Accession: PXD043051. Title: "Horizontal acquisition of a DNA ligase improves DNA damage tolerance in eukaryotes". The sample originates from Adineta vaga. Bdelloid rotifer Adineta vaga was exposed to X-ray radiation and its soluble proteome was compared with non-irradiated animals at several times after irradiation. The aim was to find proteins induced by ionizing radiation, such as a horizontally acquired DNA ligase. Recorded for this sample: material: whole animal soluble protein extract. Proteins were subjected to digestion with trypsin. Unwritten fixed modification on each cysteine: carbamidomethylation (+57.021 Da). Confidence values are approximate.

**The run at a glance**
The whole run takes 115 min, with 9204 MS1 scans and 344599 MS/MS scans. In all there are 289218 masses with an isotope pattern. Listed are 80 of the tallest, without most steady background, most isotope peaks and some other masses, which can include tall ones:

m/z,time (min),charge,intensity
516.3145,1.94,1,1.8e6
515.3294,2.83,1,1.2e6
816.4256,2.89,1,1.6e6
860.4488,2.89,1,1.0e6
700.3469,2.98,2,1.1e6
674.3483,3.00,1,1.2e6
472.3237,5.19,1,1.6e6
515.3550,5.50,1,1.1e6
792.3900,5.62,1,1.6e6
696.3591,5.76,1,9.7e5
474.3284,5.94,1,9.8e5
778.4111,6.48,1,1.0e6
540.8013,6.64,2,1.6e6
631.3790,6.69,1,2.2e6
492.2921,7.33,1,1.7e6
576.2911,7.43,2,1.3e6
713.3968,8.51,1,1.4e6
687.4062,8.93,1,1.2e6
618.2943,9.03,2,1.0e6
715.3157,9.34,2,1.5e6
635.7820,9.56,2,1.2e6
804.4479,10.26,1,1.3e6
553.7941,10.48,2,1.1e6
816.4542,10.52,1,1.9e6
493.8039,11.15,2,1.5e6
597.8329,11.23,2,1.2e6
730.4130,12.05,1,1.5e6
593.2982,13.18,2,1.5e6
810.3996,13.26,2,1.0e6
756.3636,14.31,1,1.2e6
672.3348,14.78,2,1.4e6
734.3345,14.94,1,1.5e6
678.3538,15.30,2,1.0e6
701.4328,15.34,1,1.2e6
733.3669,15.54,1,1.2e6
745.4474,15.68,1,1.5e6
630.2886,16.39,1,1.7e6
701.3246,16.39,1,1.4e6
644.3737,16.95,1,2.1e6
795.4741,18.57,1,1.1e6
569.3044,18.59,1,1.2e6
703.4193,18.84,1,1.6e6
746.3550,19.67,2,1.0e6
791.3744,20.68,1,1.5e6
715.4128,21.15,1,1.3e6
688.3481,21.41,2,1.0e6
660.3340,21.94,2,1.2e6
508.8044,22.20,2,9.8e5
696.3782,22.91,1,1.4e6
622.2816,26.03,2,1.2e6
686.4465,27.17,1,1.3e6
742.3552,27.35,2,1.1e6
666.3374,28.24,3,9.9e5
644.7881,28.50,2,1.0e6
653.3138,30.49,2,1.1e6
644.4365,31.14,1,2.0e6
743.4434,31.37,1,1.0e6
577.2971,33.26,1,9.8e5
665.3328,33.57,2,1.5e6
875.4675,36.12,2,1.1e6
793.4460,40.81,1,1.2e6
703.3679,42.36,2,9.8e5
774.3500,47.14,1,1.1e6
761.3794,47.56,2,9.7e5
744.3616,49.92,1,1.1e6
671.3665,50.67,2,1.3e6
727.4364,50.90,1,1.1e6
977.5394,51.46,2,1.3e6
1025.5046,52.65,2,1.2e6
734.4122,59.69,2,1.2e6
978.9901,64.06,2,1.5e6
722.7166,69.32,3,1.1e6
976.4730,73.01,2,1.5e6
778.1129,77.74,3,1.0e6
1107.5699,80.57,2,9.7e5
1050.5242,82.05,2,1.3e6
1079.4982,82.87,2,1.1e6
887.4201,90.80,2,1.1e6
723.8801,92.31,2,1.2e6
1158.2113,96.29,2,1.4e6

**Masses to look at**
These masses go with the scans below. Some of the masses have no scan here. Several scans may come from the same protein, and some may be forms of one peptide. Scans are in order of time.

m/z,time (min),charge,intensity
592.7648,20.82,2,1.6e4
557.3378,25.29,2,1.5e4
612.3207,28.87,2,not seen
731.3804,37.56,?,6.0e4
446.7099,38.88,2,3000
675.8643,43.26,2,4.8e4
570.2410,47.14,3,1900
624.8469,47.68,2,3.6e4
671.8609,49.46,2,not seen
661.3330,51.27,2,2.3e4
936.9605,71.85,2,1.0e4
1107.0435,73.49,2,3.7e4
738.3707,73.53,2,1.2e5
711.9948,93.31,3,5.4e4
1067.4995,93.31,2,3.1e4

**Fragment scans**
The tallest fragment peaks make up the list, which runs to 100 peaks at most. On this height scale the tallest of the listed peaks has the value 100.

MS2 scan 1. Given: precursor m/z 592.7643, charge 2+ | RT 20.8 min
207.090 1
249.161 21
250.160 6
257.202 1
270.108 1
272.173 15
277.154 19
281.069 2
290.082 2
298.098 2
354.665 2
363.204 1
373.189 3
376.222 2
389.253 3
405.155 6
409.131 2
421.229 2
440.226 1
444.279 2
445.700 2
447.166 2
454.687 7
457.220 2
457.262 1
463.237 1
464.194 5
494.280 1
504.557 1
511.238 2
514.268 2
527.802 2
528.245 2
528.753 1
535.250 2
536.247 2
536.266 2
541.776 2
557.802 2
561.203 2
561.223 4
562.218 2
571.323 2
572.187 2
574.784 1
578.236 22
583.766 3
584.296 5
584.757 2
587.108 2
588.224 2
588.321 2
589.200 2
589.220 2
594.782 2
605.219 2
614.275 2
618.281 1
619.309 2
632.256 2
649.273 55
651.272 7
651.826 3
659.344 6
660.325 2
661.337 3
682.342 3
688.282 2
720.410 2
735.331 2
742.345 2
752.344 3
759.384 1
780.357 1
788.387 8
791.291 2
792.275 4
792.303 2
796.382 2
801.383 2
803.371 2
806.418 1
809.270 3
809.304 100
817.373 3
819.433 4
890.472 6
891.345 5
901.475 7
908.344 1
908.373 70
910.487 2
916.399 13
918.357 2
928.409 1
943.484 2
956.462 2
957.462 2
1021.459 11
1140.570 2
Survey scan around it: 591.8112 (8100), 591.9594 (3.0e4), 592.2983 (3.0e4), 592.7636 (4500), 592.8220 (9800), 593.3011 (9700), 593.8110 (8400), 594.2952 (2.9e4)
Assignment: YLVCANCER [0.99]
Protein: Guanine nucleotide exchange factor MSS4-like protein (EDS130_LOCUS25667, A0A814U7S6, Adineta ricciae)
Peak labels: a(2) at 249.161; b(2) at 277.154; internal-CE at 290.082; internal-LVC at 373.189; b(3) at 376.222; y(6)²⁺ at 405.155; y(3)-NH3 at 447.166; y(7)²⁺ at 454.687; y(3) at 464.194; y(8)²⁺ at 511.238; b(4) at 536.247; y(4)-NH3 at 561.203; y(4) at 578.236; parent-H2O²⁺ at 583.766; y(5)-NH3 at 632.256; y(5) at 649.273; y(6)-H2O at 791.291; y(6)-NH3 at 792.275; y(6) at 809.304; y(7)-NH3 at 891.345; y(7) at 908.373; y(8) at 1021.459

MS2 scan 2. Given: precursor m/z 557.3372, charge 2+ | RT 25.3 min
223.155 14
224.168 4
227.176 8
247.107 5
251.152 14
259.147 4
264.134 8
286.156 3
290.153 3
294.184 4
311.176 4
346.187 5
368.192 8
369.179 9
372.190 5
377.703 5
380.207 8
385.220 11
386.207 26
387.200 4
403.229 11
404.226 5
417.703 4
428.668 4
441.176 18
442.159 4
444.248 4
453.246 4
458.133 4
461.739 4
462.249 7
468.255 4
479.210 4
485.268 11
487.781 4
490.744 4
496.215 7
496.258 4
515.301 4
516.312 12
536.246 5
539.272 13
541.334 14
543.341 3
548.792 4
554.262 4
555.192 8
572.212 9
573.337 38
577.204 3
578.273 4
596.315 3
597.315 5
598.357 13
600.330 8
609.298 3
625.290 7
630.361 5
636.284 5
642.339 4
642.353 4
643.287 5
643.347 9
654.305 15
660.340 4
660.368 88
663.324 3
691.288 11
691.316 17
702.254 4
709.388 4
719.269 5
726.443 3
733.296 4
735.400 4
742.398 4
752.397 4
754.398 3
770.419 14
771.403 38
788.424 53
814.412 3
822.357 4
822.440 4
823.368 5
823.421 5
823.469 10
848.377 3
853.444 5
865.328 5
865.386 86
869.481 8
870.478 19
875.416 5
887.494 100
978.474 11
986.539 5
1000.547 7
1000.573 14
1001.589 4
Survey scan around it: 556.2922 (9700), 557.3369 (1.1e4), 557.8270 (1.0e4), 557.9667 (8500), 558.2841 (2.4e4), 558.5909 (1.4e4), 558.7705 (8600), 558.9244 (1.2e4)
Assignment: IIVQSGLQQK [0.99]
Protein: a variant or close relative of Nucleotide exchange factor Fes1 domain-containing protein (IZO911_LOCUS23298, A0A814PFU7, Adineta steineri)
Peak labels: b(2) at 227.176; internal-VQSG at 372.190; y(3)-H2O at 385.220; y(3)-NH3 at 386.207; y(3) at 403.229; y(8)²⁺ at 444.248; y(4) at 516.312; b(5) at 541.334; y(5) at 573.337; b(6) at 598.357; y(6)-H2O at 642.353; y(6)-NH3 at 643.347; y(6) at 660.368; y(7)-H2O at 770.419; y(7)-NH3 at 771.403; y(7) at 788.424; y(8)-H2O at 869.481; y(8)-NH3 at 870.478; y(8) at 887.494; y(9) at 1000.573
Probably co-isolated: HLPNDNMFK, 2+, precursor 558.27. Ions: b(2) at 251.152; y(2) at 294.184; b(4) at 462.249; b(6) at 691.316; b(7) at 822.357; y(7) at 865.386; y(8) at 978.474

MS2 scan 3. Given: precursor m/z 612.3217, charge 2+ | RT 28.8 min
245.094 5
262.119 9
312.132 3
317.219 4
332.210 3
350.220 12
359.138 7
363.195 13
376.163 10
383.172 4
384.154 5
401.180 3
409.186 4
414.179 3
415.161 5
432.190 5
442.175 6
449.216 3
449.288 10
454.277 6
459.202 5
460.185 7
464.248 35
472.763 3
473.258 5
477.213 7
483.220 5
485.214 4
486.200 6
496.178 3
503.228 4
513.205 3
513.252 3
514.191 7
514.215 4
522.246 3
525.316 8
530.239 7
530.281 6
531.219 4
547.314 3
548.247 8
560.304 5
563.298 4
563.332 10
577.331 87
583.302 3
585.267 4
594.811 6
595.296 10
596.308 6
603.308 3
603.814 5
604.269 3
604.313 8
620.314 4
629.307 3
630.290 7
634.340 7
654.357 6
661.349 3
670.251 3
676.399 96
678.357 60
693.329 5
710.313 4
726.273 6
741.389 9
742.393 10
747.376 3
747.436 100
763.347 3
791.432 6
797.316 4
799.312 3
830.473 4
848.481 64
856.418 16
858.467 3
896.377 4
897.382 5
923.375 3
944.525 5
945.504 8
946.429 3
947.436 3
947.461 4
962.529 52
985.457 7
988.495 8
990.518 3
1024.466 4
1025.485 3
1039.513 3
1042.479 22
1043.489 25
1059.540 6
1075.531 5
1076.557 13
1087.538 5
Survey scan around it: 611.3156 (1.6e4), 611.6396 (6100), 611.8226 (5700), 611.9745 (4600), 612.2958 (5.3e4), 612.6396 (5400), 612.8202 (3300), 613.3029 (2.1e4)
Assignment: FNNTAVLTSTR [0.99]
Protein: K Homology domain-containing protein (XAT740_LOCUS40104, A0A815TPX7, Adineta ricciae)
Peak labels: b(2)-NH3 at 245.094; b(2) at 262.119; b(3)-NH3 at 359.138; y(3) at 363.195; b(3) at 376.163; internal-NNTA at 401.180; a(4) at 449.216; b(4)-H2O at 459.202; b(4)-NH3 at 460.185; y(4) at 464.248; y(9)-H2O²⁺ at 472.763; y(9)-NH3²⁺ at 473.258; b(4) at 477.213; b(5)-H2O at 530.239; y(10)-NH3²⁺ at 530.281; b(5)-NH3 at 531.219; b(5) at 548.247; y(5)-NH3 at 560.304; y(5) at 577.331; parent-H2O²⁺ at 603.308; parent-NH3²⁺ at 603.814; b(6)-H2O at 629.307; b(6)-NH3 at 630.290; y(6) at 676.399; b(7)-H2O at 742.393; y(7) at 747.436; y(8)-H2O at 830.473; y(8) at 848.481; y(9)-H2O at 944.525; y(9)-NH3 at 945.504; y(9) at 962.529; y(10)-NH3 at 1059.540; y(10) at 1076.557

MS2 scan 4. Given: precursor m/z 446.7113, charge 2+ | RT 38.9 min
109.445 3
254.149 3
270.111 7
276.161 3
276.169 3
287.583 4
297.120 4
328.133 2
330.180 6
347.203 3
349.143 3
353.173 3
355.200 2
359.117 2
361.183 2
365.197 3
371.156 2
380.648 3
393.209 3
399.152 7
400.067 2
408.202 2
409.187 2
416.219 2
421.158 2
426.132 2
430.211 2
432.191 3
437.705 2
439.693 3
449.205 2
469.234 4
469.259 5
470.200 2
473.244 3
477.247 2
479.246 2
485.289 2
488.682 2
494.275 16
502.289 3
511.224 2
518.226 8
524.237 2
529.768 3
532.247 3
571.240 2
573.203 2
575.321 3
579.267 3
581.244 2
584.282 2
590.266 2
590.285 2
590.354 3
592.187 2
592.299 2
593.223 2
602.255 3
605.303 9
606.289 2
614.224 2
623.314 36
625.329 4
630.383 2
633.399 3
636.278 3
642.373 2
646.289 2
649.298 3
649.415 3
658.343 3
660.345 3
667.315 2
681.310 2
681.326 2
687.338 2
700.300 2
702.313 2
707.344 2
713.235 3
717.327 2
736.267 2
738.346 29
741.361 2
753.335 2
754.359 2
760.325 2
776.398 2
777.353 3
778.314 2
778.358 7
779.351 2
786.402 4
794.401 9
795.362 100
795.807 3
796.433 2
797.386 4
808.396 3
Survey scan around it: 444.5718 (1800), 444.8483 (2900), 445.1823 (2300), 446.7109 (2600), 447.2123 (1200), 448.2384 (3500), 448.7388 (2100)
Assignment: PGDEFATR [0.99]
Protein: DOMON domain-containing protein (EDS130_LOCUS37117, A0A815LYU6, Adineta ricciae)
Peak labels: b(3) at 270.111; y(2) at 276.169; y(3)-NH3 at 330.180; y(3) at 347.203; a(4) at 371.156; b(4) at 399.152; parent-H2O²⁺ at 437.705; internal-EFAT at 449.205; y(4)-NH3 at 477.247; y(4) at 494.275; y(5)-H2O at 605.303; y(5)-NH3 at 606.289; y(5) at 623.314; b(7)-H2O at 700.300; y(6) at 738.346; y(7)-H2O at 777.353; y(7) at 795.362

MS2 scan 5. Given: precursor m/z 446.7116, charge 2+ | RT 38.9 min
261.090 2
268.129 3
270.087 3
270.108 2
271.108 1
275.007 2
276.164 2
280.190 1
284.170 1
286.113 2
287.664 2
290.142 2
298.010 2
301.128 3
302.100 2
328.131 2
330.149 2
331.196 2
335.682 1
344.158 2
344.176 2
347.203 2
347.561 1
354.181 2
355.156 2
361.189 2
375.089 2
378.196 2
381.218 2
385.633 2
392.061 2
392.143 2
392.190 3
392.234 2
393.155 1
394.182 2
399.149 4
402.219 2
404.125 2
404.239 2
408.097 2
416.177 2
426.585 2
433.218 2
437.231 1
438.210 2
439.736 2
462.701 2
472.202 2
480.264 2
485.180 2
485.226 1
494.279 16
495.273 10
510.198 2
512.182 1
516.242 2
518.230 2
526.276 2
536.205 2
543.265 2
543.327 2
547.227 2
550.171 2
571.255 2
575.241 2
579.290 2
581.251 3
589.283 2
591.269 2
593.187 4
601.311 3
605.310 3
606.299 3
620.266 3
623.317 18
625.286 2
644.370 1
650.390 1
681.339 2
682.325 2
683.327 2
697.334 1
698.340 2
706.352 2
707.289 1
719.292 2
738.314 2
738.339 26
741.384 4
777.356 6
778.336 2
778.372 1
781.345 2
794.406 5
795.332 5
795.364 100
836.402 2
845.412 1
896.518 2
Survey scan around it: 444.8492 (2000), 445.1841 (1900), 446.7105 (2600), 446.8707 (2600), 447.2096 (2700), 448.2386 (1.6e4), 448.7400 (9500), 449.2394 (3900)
Same precursor as scan 4 and at about the same time. The peaks in common include scan 4's b(3), b(4), y(2), y(3), y(4), y(5), y(6) and y(7).
Assignment: PGDEFATR [0.99]
Protein: DOMON domain-containing protein (EDS130_LOCUS37117, A0A815LYU6, Adineta ricciae)
Peak labels: b(3) at 270.108; y(2) at 276.164; internal-GDE at 302.100; y(3) at 347.203; internal-DEF at 392.143; b(4) at 399.149; y(4) at 494.279; y(5)-H2O at 605.310; y(5)-NH3 at 606.299; y(5) at 623.317; y(6) at 738.339; y(7)-H2O at 777.356; y(7)-NH3 at 778.336; y(7) at 795.364

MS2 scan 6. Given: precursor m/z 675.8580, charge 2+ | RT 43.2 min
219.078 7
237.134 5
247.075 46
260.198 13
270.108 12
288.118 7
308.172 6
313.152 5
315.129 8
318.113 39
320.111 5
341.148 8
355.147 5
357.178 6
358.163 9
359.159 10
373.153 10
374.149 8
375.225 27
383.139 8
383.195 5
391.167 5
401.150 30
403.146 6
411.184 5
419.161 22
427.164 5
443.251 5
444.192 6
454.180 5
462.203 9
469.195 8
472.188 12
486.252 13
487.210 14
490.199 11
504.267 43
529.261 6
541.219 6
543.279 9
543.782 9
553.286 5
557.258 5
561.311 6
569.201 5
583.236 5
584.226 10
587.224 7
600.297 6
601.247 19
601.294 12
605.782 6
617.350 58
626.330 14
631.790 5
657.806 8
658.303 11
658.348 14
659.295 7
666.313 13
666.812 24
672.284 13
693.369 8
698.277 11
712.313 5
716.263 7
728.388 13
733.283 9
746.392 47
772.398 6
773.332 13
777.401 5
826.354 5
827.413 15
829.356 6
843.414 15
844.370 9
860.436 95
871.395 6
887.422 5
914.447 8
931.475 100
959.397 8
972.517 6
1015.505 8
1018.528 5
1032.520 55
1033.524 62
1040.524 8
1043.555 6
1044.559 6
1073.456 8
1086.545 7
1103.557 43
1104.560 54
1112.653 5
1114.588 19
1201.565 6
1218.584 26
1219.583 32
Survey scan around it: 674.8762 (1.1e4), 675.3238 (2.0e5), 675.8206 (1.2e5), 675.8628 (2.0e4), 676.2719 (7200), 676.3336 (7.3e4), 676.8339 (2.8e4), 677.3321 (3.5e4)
Assignment: VHAASINPIDWK [0.90]
Protein: Enoyl reductase (ER) domain-containing protein (EDS130_LOCUS15128, A0A814H765, Adineta ricciae)
Peak labels: b(2) at 237.134; b(3) at 308.172; y(7)²⁺ at 443.251; y(4) at 561.311; y(11)²⁺ at 626.330; y(5) at 658.348; b(7) at 693.369; y(6) at 772.398; y(8) at 972.517; b(10) at 1018.528; y(9) at 1043.555; y(9) iso1 at 1044.559; y(10) at 1114.588
Probably co-isolated: MDATANELEDIK, 2+, precursor 675.32. Ions: b(2) at 247.075; y(2) at 260.198; b(3) at 318.113; y(3) at 375.225; b(4) at 419.161; b(5) at 490.199; y(4) at 504.267; y(5) at 617.350; b(7) at 733.283; y(6) at 746.392; y(7) at 860.436; y(8) at 931.475; y(9) at 1032.520; y(10) at 1103.557; y(11) at 1218.584

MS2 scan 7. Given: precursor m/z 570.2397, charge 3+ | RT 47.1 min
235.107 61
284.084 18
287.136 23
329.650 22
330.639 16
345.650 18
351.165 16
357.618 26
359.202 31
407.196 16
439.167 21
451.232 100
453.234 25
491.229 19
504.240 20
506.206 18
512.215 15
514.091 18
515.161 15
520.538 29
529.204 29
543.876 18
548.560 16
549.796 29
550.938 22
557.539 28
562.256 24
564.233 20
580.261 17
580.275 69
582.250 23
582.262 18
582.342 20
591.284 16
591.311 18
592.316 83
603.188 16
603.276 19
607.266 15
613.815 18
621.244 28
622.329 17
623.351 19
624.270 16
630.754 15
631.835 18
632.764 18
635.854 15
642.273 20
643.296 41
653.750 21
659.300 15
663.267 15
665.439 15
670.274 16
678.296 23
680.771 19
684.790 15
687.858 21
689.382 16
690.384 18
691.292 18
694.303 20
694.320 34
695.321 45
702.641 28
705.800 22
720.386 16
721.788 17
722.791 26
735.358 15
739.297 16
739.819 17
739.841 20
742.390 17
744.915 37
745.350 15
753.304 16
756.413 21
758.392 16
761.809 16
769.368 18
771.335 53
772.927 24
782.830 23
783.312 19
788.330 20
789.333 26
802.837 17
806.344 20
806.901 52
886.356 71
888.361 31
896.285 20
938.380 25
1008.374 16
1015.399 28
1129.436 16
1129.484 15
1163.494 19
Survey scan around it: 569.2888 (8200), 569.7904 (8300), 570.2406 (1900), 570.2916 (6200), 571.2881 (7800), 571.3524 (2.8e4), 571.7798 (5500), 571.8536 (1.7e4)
Assignment: EFEHIDDENEFER [0.45]; or something unlisted [0.55]
Protein: Uncharacterized protein (JYZ213_LOCUS20317, A0A814MPL7, Adineta steineri), if the peptide is right
Peak labels: y(2)-NH3 at 287.136; y(3) at 451.232; y(4)-H2O at 562.256; parent-H2O³⁺ at 564.233; y(4) at 580.275; b(10)-NH3²⁺ at 621.244; y(5) at 694.320; b(6) at 771.335; y(6)-NH3 at 806.344; b(7) at 886.356; y(7) at 938.380; b(8) at 1015.399; b(9) at 1129.436

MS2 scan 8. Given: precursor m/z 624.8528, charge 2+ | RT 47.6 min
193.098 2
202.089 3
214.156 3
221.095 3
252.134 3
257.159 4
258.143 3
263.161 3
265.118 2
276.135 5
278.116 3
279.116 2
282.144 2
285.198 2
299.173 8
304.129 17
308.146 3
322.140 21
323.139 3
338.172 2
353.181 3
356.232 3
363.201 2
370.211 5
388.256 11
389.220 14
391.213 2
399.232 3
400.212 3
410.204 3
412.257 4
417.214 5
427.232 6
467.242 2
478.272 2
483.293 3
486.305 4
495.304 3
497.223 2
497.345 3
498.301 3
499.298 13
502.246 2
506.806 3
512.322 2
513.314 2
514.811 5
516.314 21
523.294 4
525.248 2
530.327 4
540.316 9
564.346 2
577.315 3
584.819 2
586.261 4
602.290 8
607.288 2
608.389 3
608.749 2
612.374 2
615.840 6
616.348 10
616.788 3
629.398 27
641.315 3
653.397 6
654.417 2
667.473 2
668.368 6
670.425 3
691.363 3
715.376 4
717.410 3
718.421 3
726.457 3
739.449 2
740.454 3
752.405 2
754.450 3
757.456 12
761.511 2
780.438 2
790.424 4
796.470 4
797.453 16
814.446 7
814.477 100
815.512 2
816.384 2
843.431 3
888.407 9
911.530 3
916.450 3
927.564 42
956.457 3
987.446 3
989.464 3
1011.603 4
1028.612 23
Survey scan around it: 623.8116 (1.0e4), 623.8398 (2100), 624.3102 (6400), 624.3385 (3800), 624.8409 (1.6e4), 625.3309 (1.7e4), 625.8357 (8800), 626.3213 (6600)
Assignment: GYTLGQLQLQK [0.99]
Protein: Nucleotide exchange factor Fes1 domain-containing protein (IZO911_LOCUS23298, A0A814PFU7, Adineta steineri)
Peak labels: a(2) at 193.098; b(2) at 221.095; y(2)-H2O at 257.159; y(2)-NH3 at 258.143; internal-YT at 265.118; internal-LGQ at 299.173; b(3)-H2O at 304.129; b(3) at 322.140; internal-QLQ at 370.211; y(3) at 388.256; y(7)-NH3²⁺ at 399.232; internal-LGQL at 412.257; b(4)-H2O at 417.214; internal-GQLQ at 427.232; internal-QLQL at 483.293; y(4)-H2O at 498.301; y(9)²⁺ at 514.811; y(4) at 516.314; b(6)-H2O at 602.290; y(5)-NH3 at 612.374; parent-H2O²⁺ at 615.840; y(5) at 629.398; b(7)-H2O at 715.376; y(6) at 757.456; y(7)-NH3 at 797.453; y(7) at 814.477; b(8)-H2O at 843.431; y(8) at 927.564; y(9) at 1028.612

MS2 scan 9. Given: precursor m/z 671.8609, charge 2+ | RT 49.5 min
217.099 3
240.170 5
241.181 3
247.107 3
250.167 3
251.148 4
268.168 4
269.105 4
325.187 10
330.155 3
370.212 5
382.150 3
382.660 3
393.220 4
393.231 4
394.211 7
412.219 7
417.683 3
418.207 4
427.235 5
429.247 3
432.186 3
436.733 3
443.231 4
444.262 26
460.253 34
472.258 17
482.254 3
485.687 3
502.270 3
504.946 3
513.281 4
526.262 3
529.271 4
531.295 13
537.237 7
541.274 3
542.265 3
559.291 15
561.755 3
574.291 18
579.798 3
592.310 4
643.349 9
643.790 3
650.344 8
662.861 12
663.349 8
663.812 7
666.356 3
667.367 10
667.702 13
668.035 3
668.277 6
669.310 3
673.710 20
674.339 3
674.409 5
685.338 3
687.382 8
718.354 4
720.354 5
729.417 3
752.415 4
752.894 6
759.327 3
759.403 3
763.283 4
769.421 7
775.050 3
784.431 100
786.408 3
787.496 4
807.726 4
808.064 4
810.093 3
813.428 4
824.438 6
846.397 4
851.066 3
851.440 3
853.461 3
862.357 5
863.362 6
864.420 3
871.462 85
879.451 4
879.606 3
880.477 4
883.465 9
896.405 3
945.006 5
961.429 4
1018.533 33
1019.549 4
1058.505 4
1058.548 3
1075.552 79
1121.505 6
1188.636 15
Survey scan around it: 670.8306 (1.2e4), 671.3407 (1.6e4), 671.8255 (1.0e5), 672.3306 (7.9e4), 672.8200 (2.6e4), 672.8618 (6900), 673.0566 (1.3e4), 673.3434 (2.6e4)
Assignment: GPIGFSPINPSTR [0.99]
Protein: Guanine nucleotide exchange factor MSS4-like protein (EDS130_LOCUS25667, A0A814U7S6, Adineta ricciae)
Peak labels: a(3) at 240.170; b(3) at 268.168; b(4) at 325.187; internal-SPIN at 412.219; y(8)-H2O²⁺ at 427.235; y(4)-NH3 at 443.231; a(5) at 444.262; y(4) at 460.253; b(5) at 472.258; internal-PIGFS at 502.270; y(10)-H2O²⁺ at 529.271; a(6) at 531.295; b(6)-H2O at 541.274; b(6) at 559.291; y(5) at 574.291; y(12)²⁺ at 643.349; parent-H2O²⁺ at 662.861; parent-NH3²⁺ at 663.349; y(6) at 687.382; b(8) at 769.421; y(7) at 784.431; y(8)-H2O at 853.461; y(8) at 871.462; b(9) at 883.465; y(9) at 1018.533; y(10) at 1075.552; y(11) at 1188.636
Probably co-isolated: HMHENNVVHLDLKPENIMCETK, 4+, precursor 672.82. Ions: b(2) at 269.105; y(4) at 537.237; y(5) at 668.277; b(7) at 862.357; b(8) at 961.429

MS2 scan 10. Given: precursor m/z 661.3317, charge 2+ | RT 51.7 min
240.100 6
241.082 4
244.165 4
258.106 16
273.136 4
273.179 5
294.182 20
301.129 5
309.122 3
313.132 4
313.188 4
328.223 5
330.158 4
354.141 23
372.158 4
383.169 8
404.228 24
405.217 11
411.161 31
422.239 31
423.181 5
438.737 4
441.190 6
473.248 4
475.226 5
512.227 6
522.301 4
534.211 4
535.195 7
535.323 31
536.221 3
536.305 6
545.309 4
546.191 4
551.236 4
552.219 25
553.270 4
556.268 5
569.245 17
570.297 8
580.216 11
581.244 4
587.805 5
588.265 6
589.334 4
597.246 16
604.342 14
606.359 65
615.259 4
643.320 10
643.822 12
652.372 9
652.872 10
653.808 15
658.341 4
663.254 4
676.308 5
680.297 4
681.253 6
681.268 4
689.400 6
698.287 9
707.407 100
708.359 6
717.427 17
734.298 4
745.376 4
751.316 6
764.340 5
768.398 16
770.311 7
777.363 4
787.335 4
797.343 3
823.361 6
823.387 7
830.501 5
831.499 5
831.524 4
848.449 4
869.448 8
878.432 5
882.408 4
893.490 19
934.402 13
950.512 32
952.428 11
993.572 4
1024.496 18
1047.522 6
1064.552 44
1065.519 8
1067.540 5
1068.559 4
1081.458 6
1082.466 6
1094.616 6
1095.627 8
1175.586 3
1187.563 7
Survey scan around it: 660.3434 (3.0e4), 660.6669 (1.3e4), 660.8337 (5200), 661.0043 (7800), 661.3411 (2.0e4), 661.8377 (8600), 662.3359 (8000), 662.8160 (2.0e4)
Assignment: EQNGWTAIQFK [0.50]; or EQNGWTALQFK [0.50]
Protein: a variant or close relative of DOMON domain-containing protein (EDS130_LOCUS37117, A0A815LYU6, Adineta ricciae)
Peak labels for the leading candidate: b(2)-H2O at 240.100; b(2)-NH3 at 241.082; b(2) at 258.106; y(2) at 294.182; internal-AIQ at 313.188; b(3)-H2O at 354.141; b(3) at 372.158; y(3)-H2O at 404.228; y(3)-NH3 at 405.217; b(4)-H2O at 411.161; y(3) at 422.239; y(7)-NH3²⁺ at 438.737; y(4) at 535.323; y(10)-H2O²⁺ at 587.805; y(5)-NH3 at 589.334; b(5)-H2O at 597.246; y(5) at 606.359; b(5) at 615.259; y(6)-H2O at 689.400; b(6)-H2O at 698.287; y(6) at 707.407; b(7)-NH3 at 770.311; b(7) at 787.335; b(8)-H2O at 882.408; y(7) at 893.490; y(8) at 950.512; y(9)-NH3 at 1047.522; y(9) at 1064.552; y(10)-NH3 at 1175.586

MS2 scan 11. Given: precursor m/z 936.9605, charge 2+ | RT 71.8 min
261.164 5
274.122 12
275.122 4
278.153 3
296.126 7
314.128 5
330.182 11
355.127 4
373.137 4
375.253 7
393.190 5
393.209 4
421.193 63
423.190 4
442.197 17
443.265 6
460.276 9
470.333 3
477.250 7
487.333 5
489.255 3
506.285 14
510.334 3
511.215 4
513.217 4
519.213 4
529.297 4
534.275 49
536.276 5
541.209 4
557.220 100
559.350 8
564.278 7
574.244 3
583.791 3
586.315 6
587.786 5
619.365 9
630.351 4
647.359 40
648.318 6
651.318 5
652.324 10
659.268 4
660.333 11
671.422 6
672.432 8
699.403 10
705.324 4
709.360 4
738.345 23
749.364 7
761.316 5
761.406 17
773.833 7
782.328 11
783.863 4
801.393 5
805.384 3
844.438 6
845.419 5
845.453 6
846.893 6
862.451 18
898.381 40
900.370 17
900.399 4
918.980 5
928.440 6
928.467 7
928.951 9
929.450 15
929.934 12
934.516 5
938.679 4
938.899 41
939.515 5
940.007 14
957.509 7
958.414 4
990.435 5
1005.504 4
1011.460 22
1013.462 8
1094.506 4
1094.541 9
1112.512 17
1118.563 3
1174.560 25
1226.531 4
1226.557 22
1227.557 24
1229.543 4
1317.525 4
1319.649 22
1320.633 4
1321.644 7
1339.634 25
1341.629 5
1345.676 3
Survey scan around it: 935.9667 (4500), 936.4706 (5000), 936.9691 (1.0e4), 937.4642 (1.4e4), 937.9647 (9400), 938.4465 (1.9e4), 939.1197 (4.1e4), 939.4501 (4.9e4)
Assignment: LCFLINTICSSSAQMK [0.99]
Protein: Nucleotide exchange factor Fes1 domain-containing protein (IZO911_LOCUS23298, A0A814PFU7, Adineta steineri)
Peak labels: b(2) at 274.122; y(2) at 278.153; b(3) at 421.193; y(4) at 477.250; b(4) at 534.275; y(5) at 564.278; a(5) at 619.365; b(5) at 647.359; y(6) at 651.318; y(7) at 738.345; b(6) at 761.406; b(7)-H2O at 844.438; b(7)-NH3 at 845.419; b(7) at 862.451; y(8) at 898.381; parent-NH3²⁺ at 928.440; y(9) at 1011.460; y(10)-H2O at 1094.506; y(10) at 1112.512; y(11) at 1226.557; y(11) iso1 at 1227.557; y(12) at 1339.634

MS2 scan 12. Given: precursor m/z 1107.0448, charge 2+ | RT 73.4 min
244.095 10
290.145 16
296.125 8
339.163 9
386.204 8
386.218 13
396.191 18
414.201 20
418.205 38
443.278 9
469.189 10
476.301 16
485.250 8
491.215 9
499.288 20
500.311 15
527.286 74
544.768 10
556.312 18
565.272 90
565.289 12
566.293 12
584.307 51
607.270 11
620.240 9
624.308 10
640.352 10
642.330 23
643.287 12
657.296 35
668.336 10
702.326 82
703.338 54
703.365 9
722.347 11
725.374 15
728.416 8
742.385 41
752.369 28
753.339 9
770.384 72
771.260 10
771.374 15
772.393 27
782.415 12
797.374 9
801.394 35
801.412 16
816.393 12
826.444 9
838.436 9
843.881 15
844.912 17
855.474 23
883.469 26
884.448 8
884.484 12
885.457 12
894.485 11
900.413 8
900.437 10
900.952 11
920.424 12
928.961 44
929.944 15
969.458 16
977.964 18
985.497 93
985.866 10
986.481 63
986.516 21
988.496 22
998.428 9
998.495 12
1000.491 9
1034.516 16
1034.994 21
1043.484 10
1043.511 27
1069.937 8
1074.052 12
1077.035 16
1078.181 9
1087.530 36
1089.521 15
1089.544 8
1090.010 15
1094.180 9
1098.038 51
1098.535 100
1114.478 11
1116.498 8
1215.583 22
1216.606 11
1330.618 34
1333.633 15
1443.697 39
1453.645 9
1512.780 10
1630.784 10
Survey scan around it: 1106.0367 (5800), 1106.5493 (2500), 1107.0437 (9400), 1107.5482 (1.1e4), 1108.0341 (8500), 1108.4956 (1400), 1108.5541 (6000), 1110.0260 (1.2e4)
Assignment: GADIGVGWVDQTGRVHFQDR [0.90]
Protein: DOMON domain-containing protein (EDS130_LOCUS37117, A0A815LYU6, Adineta ricciae)
Peak labels: b(3) at 244.095; y(2) at 290.145; b(4)-H2O at 339.163; a(5) at 386.204; b(5)-H2O at 396.191; b(5) at 414.201; y(3) at 418.205; y(4) at 565.272; y(5) at 702.326; y(6) at 801.394; b(16)-NH3²⁺ at 816.393; y(15)²⁺ at 900.437; y(16)²⁺ at 928.961; y(17)²⁺ at 985.497; y(18)-NH3²⁺ at 1034.516; parent-H2O²⁺ at 1098.038; b(11) at 1098.535; b(16)-H2O at 1630.784

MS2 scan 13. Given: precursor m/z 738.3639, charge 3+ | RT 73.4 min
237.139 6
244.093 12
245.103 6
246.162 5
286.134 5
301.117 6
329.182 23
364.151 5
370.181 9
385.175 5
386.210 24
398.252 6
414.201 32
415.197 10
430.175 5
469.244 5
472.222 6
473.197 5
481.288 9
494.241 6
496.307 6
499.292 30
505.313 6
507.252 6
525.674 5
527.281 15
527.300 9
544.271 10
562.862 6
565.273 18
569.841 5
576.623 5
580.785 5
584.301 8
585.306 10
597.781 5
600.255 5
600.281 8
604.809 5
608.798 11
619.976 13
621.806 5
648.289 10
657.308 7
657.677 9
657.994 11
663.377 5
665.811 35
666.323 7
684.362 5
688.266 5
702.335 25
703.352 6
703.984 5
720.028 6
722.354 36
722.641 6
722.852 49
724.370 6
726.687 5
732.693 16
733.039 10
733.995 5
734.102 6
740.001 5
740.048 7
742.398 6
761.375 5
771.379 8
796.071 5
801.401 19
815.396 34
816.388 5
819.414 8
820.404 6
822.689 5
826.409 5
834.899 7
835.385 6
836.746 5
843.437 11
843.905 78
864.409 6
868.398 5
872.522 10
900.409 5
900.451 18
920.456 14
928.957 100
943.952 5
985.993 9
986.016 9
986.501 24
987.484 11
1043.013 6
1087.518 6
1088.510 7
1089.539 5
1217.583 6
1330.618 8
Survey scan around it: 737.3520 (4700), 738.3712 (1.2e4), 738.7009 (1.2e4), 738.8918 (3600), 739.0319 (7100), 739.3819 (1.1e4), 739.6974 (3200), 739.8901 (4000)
The same neutral mass as scan 12, in a different charge state and at about the same time. Shared peaks include that scan's b(3), b(5), y(4), y(5), y(6), y(15)²⁺ and y(16)²⁺.
Assignment: GADIGVGWVDQTGRVHFQDR [0.90]
Protein: DOMON domain-containing protein (EDS130_LOCUS37117, A0A815LYU6, Adineta ricciae)
Peak labels: b(3) at 244.093; b(5) at 414.201; y(4) at 565.273; y(5) at 702.335; parent-NH3³⁺ at 732.693; y(6) at 801.401; b(16)-NH3²⁺ at 816.388; y(15)²⁺ at 900.451; y(16)-NH3²⁺ at 920.456; y(16)²⁺ at 928.957; y(18)²⁺ at 1043.013

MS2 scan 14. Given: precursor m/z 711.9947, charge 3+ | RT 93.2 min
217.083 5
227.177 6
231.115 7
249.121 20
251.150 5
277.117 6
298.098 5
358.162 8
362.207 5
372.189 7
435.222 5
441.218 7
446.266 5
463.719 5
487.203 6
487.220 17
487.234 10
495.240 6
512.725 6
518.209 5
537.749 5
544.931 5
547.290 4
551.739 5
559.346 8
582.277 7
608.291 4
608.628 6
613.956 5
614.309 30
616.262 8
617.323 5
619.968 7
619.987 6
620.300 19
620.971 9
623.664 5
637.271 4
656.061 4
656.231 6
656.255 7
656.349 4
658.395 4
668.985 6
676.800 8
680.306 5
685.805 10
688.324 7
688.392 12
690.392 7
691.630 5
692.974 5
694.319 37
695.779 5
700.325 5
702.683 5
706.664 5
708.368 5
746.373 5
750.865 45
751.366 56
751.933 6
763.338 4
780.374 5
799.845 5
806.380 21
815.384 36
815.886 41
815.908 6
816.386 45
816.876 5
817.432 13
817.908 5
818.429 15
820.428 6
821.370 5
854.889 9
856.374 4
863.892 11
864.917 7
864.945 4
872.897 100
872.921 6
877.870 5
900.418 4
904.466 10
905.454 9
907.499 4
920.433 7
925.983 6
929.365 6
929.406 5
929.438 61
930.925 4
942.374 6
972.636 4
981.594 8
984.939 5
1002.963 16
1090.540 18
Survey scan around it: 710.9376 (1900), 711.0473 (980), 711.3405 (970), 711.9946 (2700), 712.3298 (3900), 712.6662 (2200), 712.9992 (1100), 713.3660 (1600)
Assignment: EFLDELCHWSEELDLAK [0.99]
Protein: Nucleotide exchange factor Fes1 domain-containing protein (IZO911_LOCUS23298, A0A814PFU7, Adineta steineri)
Peak labels: internal-SE at 217.083; a(2) at 249.121; b(2) at 277.117; internal-CH at 298.098; internal-LDE at 358.162; a(3) at 362.207; b(3)-H2O at 372.189; y(4) at 446.266; internal-EELD at 487.203; b(4)-H2O at 487.220; y(5) at 559.346; y(10)²⁺ at 614.309; b(5)-H2O at 616.262; y(16)³⁺ at 668.985; y(11)-NH3²⁺ at 685.805; y(6) at 688.392; y(11)²⁺ at 694.319; y(12)²⁺ at 750.865; y(12)²⁺ iso1 at 751.366; y(13)-H2O²⁺ at 806.380; y(13)²⁺ at 815.384; y(13)²⁺ iso1 at 815.886; y(13)²⁺ iso2 at 816.386; y(7) at 817.432; y(14)-H2O²⁺ at 863.892; y(14)²⁺ at 872.897; y(8) at 904.466; y(15)-H2O²⁺ at 920.433; y(15)²⁺ at 929.438; y(16)²⁺ at 1002.963; y(9) at 1090.540

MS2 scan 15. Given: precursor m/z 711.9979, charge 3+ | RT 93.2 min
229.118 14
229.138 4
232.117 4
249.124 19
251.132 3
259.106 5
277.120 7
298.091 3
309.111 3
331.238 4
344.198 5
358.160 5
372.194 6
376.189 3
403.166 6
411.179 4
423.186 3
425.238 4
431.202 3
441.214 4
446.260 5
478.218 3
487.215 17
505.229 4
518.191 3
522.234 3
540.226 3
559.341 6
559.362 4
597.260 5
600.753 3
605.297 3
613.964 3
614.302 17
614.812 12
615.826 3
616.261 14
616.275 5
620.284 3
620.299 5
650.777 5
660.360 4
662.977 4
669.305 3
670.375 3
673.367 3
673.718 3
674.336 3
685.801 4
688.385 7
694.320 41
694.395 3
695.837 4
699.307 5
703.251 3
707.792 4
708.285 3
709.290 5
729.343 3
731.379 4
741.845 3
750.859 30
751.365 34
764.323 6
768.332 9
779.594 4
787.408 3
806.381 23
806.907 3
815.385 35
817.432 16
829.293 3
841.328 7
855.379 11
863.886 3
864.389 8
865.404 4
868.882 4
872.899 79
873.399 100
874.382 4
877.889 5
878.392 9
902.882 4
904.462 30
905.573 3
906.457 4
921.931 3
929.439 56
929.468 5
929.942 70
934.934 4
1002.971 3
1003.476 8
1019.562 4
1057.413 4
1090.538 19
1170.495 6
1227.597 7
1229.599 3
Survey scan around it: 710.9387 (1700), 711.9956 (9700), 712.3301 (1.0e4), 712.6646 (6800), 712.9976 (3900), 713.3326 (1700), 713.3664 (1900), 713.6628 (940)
Same precursor as scan 14 and at about the same time. Recurring here: scan 14's y(9), y(10)²⁺, y(11)²⁺, y(12)²⁺, y(13)²⁺, y(14)²⁺, y(15)²⁺ and y(16)²⁺.
Assignment: EFLDELCHWSEELDLAK [0.99]
Protein: Nucleotide exchange factor Fes1 domain-containing protein (IZO911_LOCUS23298, A0A814PFU7, Adineta steineri)
Peak labels: internal-LD at 229.118; a(2) at 249.124; b(2)-H2O at 259.106; b(2) at 277.120; y(3) at 331.238; internal-LDE at 358.160; b(3)-H2O at 372.194; internal-FLD at 376.189; internal-ELC at 403.166; internal-LCH at 411.179; y(4) at 446.260; b(4)-H2O at 487.215; b(4) at 505.229; internal-DELC at 518.191; internal-ELCH at 540.226; y(5) at 559.341; internal-LCHW at 597.260; y(10)-H2O²⁺ at 605.297; y(10)²⁺ at 614.302; b(5)-H2O at 616.261; y(6)-H2O at 670.375; y(11)-NH3²⁺ at 685.801; y(6) at 688.385; y(11)²⁺ at 694.320; b(6)-H2O at 729.343; y(12)-H2O²⁺ at 741.845; y(12)²⁺ at 750.859; y(12)²⁺ iso1 at 751.365; y(13)-H2O²⁺ at 806.381; y(13)²⁺ at 815.385; y(7) at 817.432; y(14)-H2O²⁺ at 863.886; y(14)-NH3²⁺ at 864.389; y(14)²⁺ at 872.899; y(14)²⁺ iso1 at 873.399; y(8) at 904.462; y(15)²⁺ at 929.439; y(15)²⁺ iso1 at 929.942; y(16)²⁺ at 1002.971; y(9) at 1090.538; y(10) at 1227.597

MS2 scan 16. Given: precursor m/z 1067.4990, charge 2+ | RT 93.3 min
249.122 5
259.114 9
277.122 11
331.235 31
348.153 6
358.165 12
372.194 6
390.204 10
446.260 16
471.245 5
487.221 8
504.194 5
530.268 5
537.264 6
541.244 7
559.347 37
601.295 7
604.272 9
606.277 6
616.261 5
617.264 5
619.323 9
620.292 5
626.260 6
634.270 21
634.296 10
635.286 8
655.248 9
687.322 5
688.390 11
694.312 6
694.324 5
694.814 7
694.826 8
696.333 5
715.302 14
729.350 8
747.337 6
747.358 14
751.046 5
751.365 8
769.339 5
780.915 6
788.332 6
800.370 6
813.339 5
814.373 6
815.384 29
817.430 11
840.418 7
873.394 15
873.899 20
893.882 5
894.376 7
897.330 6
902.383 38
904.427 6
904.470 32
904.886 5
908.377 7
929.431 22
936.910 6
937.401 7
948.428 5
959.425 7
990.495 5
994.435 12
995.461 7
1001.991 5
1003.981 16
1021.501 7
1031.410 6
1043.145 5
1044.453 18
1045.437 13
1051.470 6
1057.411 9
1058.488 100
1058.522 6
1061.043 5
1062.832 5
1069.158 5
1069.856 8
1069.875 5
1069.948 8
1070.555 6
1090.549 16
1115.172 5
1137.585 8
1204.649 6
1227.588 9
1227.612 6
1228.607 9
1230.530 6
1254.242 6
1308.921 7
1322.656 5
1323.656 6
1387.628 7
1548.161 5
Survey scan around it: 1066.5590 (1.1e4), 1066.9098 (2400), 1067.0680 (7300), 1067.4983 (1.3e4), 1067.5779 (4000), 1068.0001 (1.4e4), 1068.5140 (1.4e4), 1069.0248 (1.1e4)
Same neutral mass as scan 15, in a different charge state and at about the same time. The peaks in common include scan 15's y(6), y(7), y(8), y(9), y(10), y(11)²⁺, y(13)²⁺ and y(15)²⁺.
Assignment: EFLDELCHWSEELDLAK [0.99]
Protein: Nucleotide exchange factor Fes1 domain-containing protein (IZO911_LOCUS23298, A0A814PFU7, Adineta steineri)
Peak labels: a(2) at 249.122; b(2) at 277.122; y(3) at 331.235; internal-LDE at 358.165; b(3)-H2O at 372.194; b(3) at 390.204; y(4) at 446.260; internal-LDEL at 471.245; b(4)-H2O at 487.221; y(9)-NH3²⁺ at 537.264; y(5) at 559.347; a(5) at 606.277; b(5)-H2O at 616.261; b(5) at 634.270; y(6) at 688.390; y(11)²⁺ at 694.324; y(11)²⁺ iso1 at 694.826; b(6)-H2O at 729.350; b(6) at 747.358; b(12)²⁺ at 788.332; y(13)²⁺ at 815.384; y(7) at 817.430; b(14)²⁺ at 902.383; y(8) at 904.470; y(15)²⁺ at 929.431; b(16)²⁺ at 994.435; b(8) at 1044.453; parent-H2O²⁺ at 1058.488; y(9) at 1090.549; y(10) at 1227.612; b(9) at 1230.530; y(11) at 1387.628

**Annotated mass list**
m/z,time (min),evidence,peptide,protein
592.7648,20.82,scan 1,YLVCANCER,Guanine nucleotide exchange factor MSS4-like protein (A0A814U7S6)
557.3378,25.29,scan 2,IIVQSGLQQK,a variant or close relative of Nucleotide exchange factor Fes1 domain-containing protein (A0A814PFU7)
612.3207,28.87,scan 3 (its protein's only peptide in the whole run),FNNTAVLTSTR,K Homology domain-containing protein (A0A815TPX7) (rests on one peptide)
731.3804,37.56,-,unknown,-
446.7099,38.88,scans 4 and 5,PGDEFATR,DOMON domain-containing protein (A0A815LYU6)
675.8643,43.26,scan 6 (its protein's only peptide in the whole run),VHAASINPIDWK,Enoyl reductase (ER) domain-containing protein (A0A814H765) (rests on one peptide)
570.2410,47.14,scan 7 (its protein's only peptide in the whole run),EFEHIDDENEFER (only a guess),"Uncharacterized protein (A0A814MPL7), if the peptide is right (rests on one peptide)"
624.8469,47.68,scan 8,GYTLGQLQLQK,Nucleotide exchange factor Fes1 domain-containing protein (A0A814PFU7)
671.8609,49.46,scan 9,GPIGFSPINPSTR,Guanine nucleotide exchange factor MSS4-like protein (A0A814U7S6)
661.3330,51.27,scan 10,EQNGWTAIQFK (I or L uncertain),a variant or close relative of DOMON domain-containing protein (A0A815LYU6)
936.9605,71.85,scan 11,LCFLINTICSSSAQMK,Nucleotide exchange factor Fes1 domain-containing protein (A0A814PFU7)
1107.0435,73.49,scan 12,GADIGVGWVDQTGRVHFQDR,DOMON domain-containing protein (A0A815LYU6)
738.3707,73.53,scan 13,GADIGVGWVDQTGRVHFQDR,DOMON domain-containing protein (A0A815LYU6)
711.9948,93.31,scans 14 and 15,EFLDELCHWSEELDLAK,Nucleotide exchange factor Fes1 domain-containing protein (A0A814PFU7)
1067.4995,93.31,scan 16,EFLDELCHWSEELDLAK,Nucleotide exchange factor Fes1 domain-containing protein (A0A814PFU7)

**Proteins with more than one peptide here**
- Scans 1 and 9: 2 peptides of Guanine nucleotide exchange factor MSS4-like protein (EDS130_LOCUS25667, A0A814U7S6, Adineta ricciae). These scans cover residues 96-117 of its 133 residues.
- Scans 2, 8, 11, 14, 15 and 16: 4 peptides of Nucleotide exchange factor Fes1 domain-containing protein (IZO911_LOCUS23298, A0A814PFU7, Adineta steineri) or of its close relatives.
- Scans 4, 5, 10, 12 and 13: 3 peptides of DOMON domain-containing protein (EDS130_LOCUS37117, A0A815LYU6, Adineta ricciae) or of its close relatives.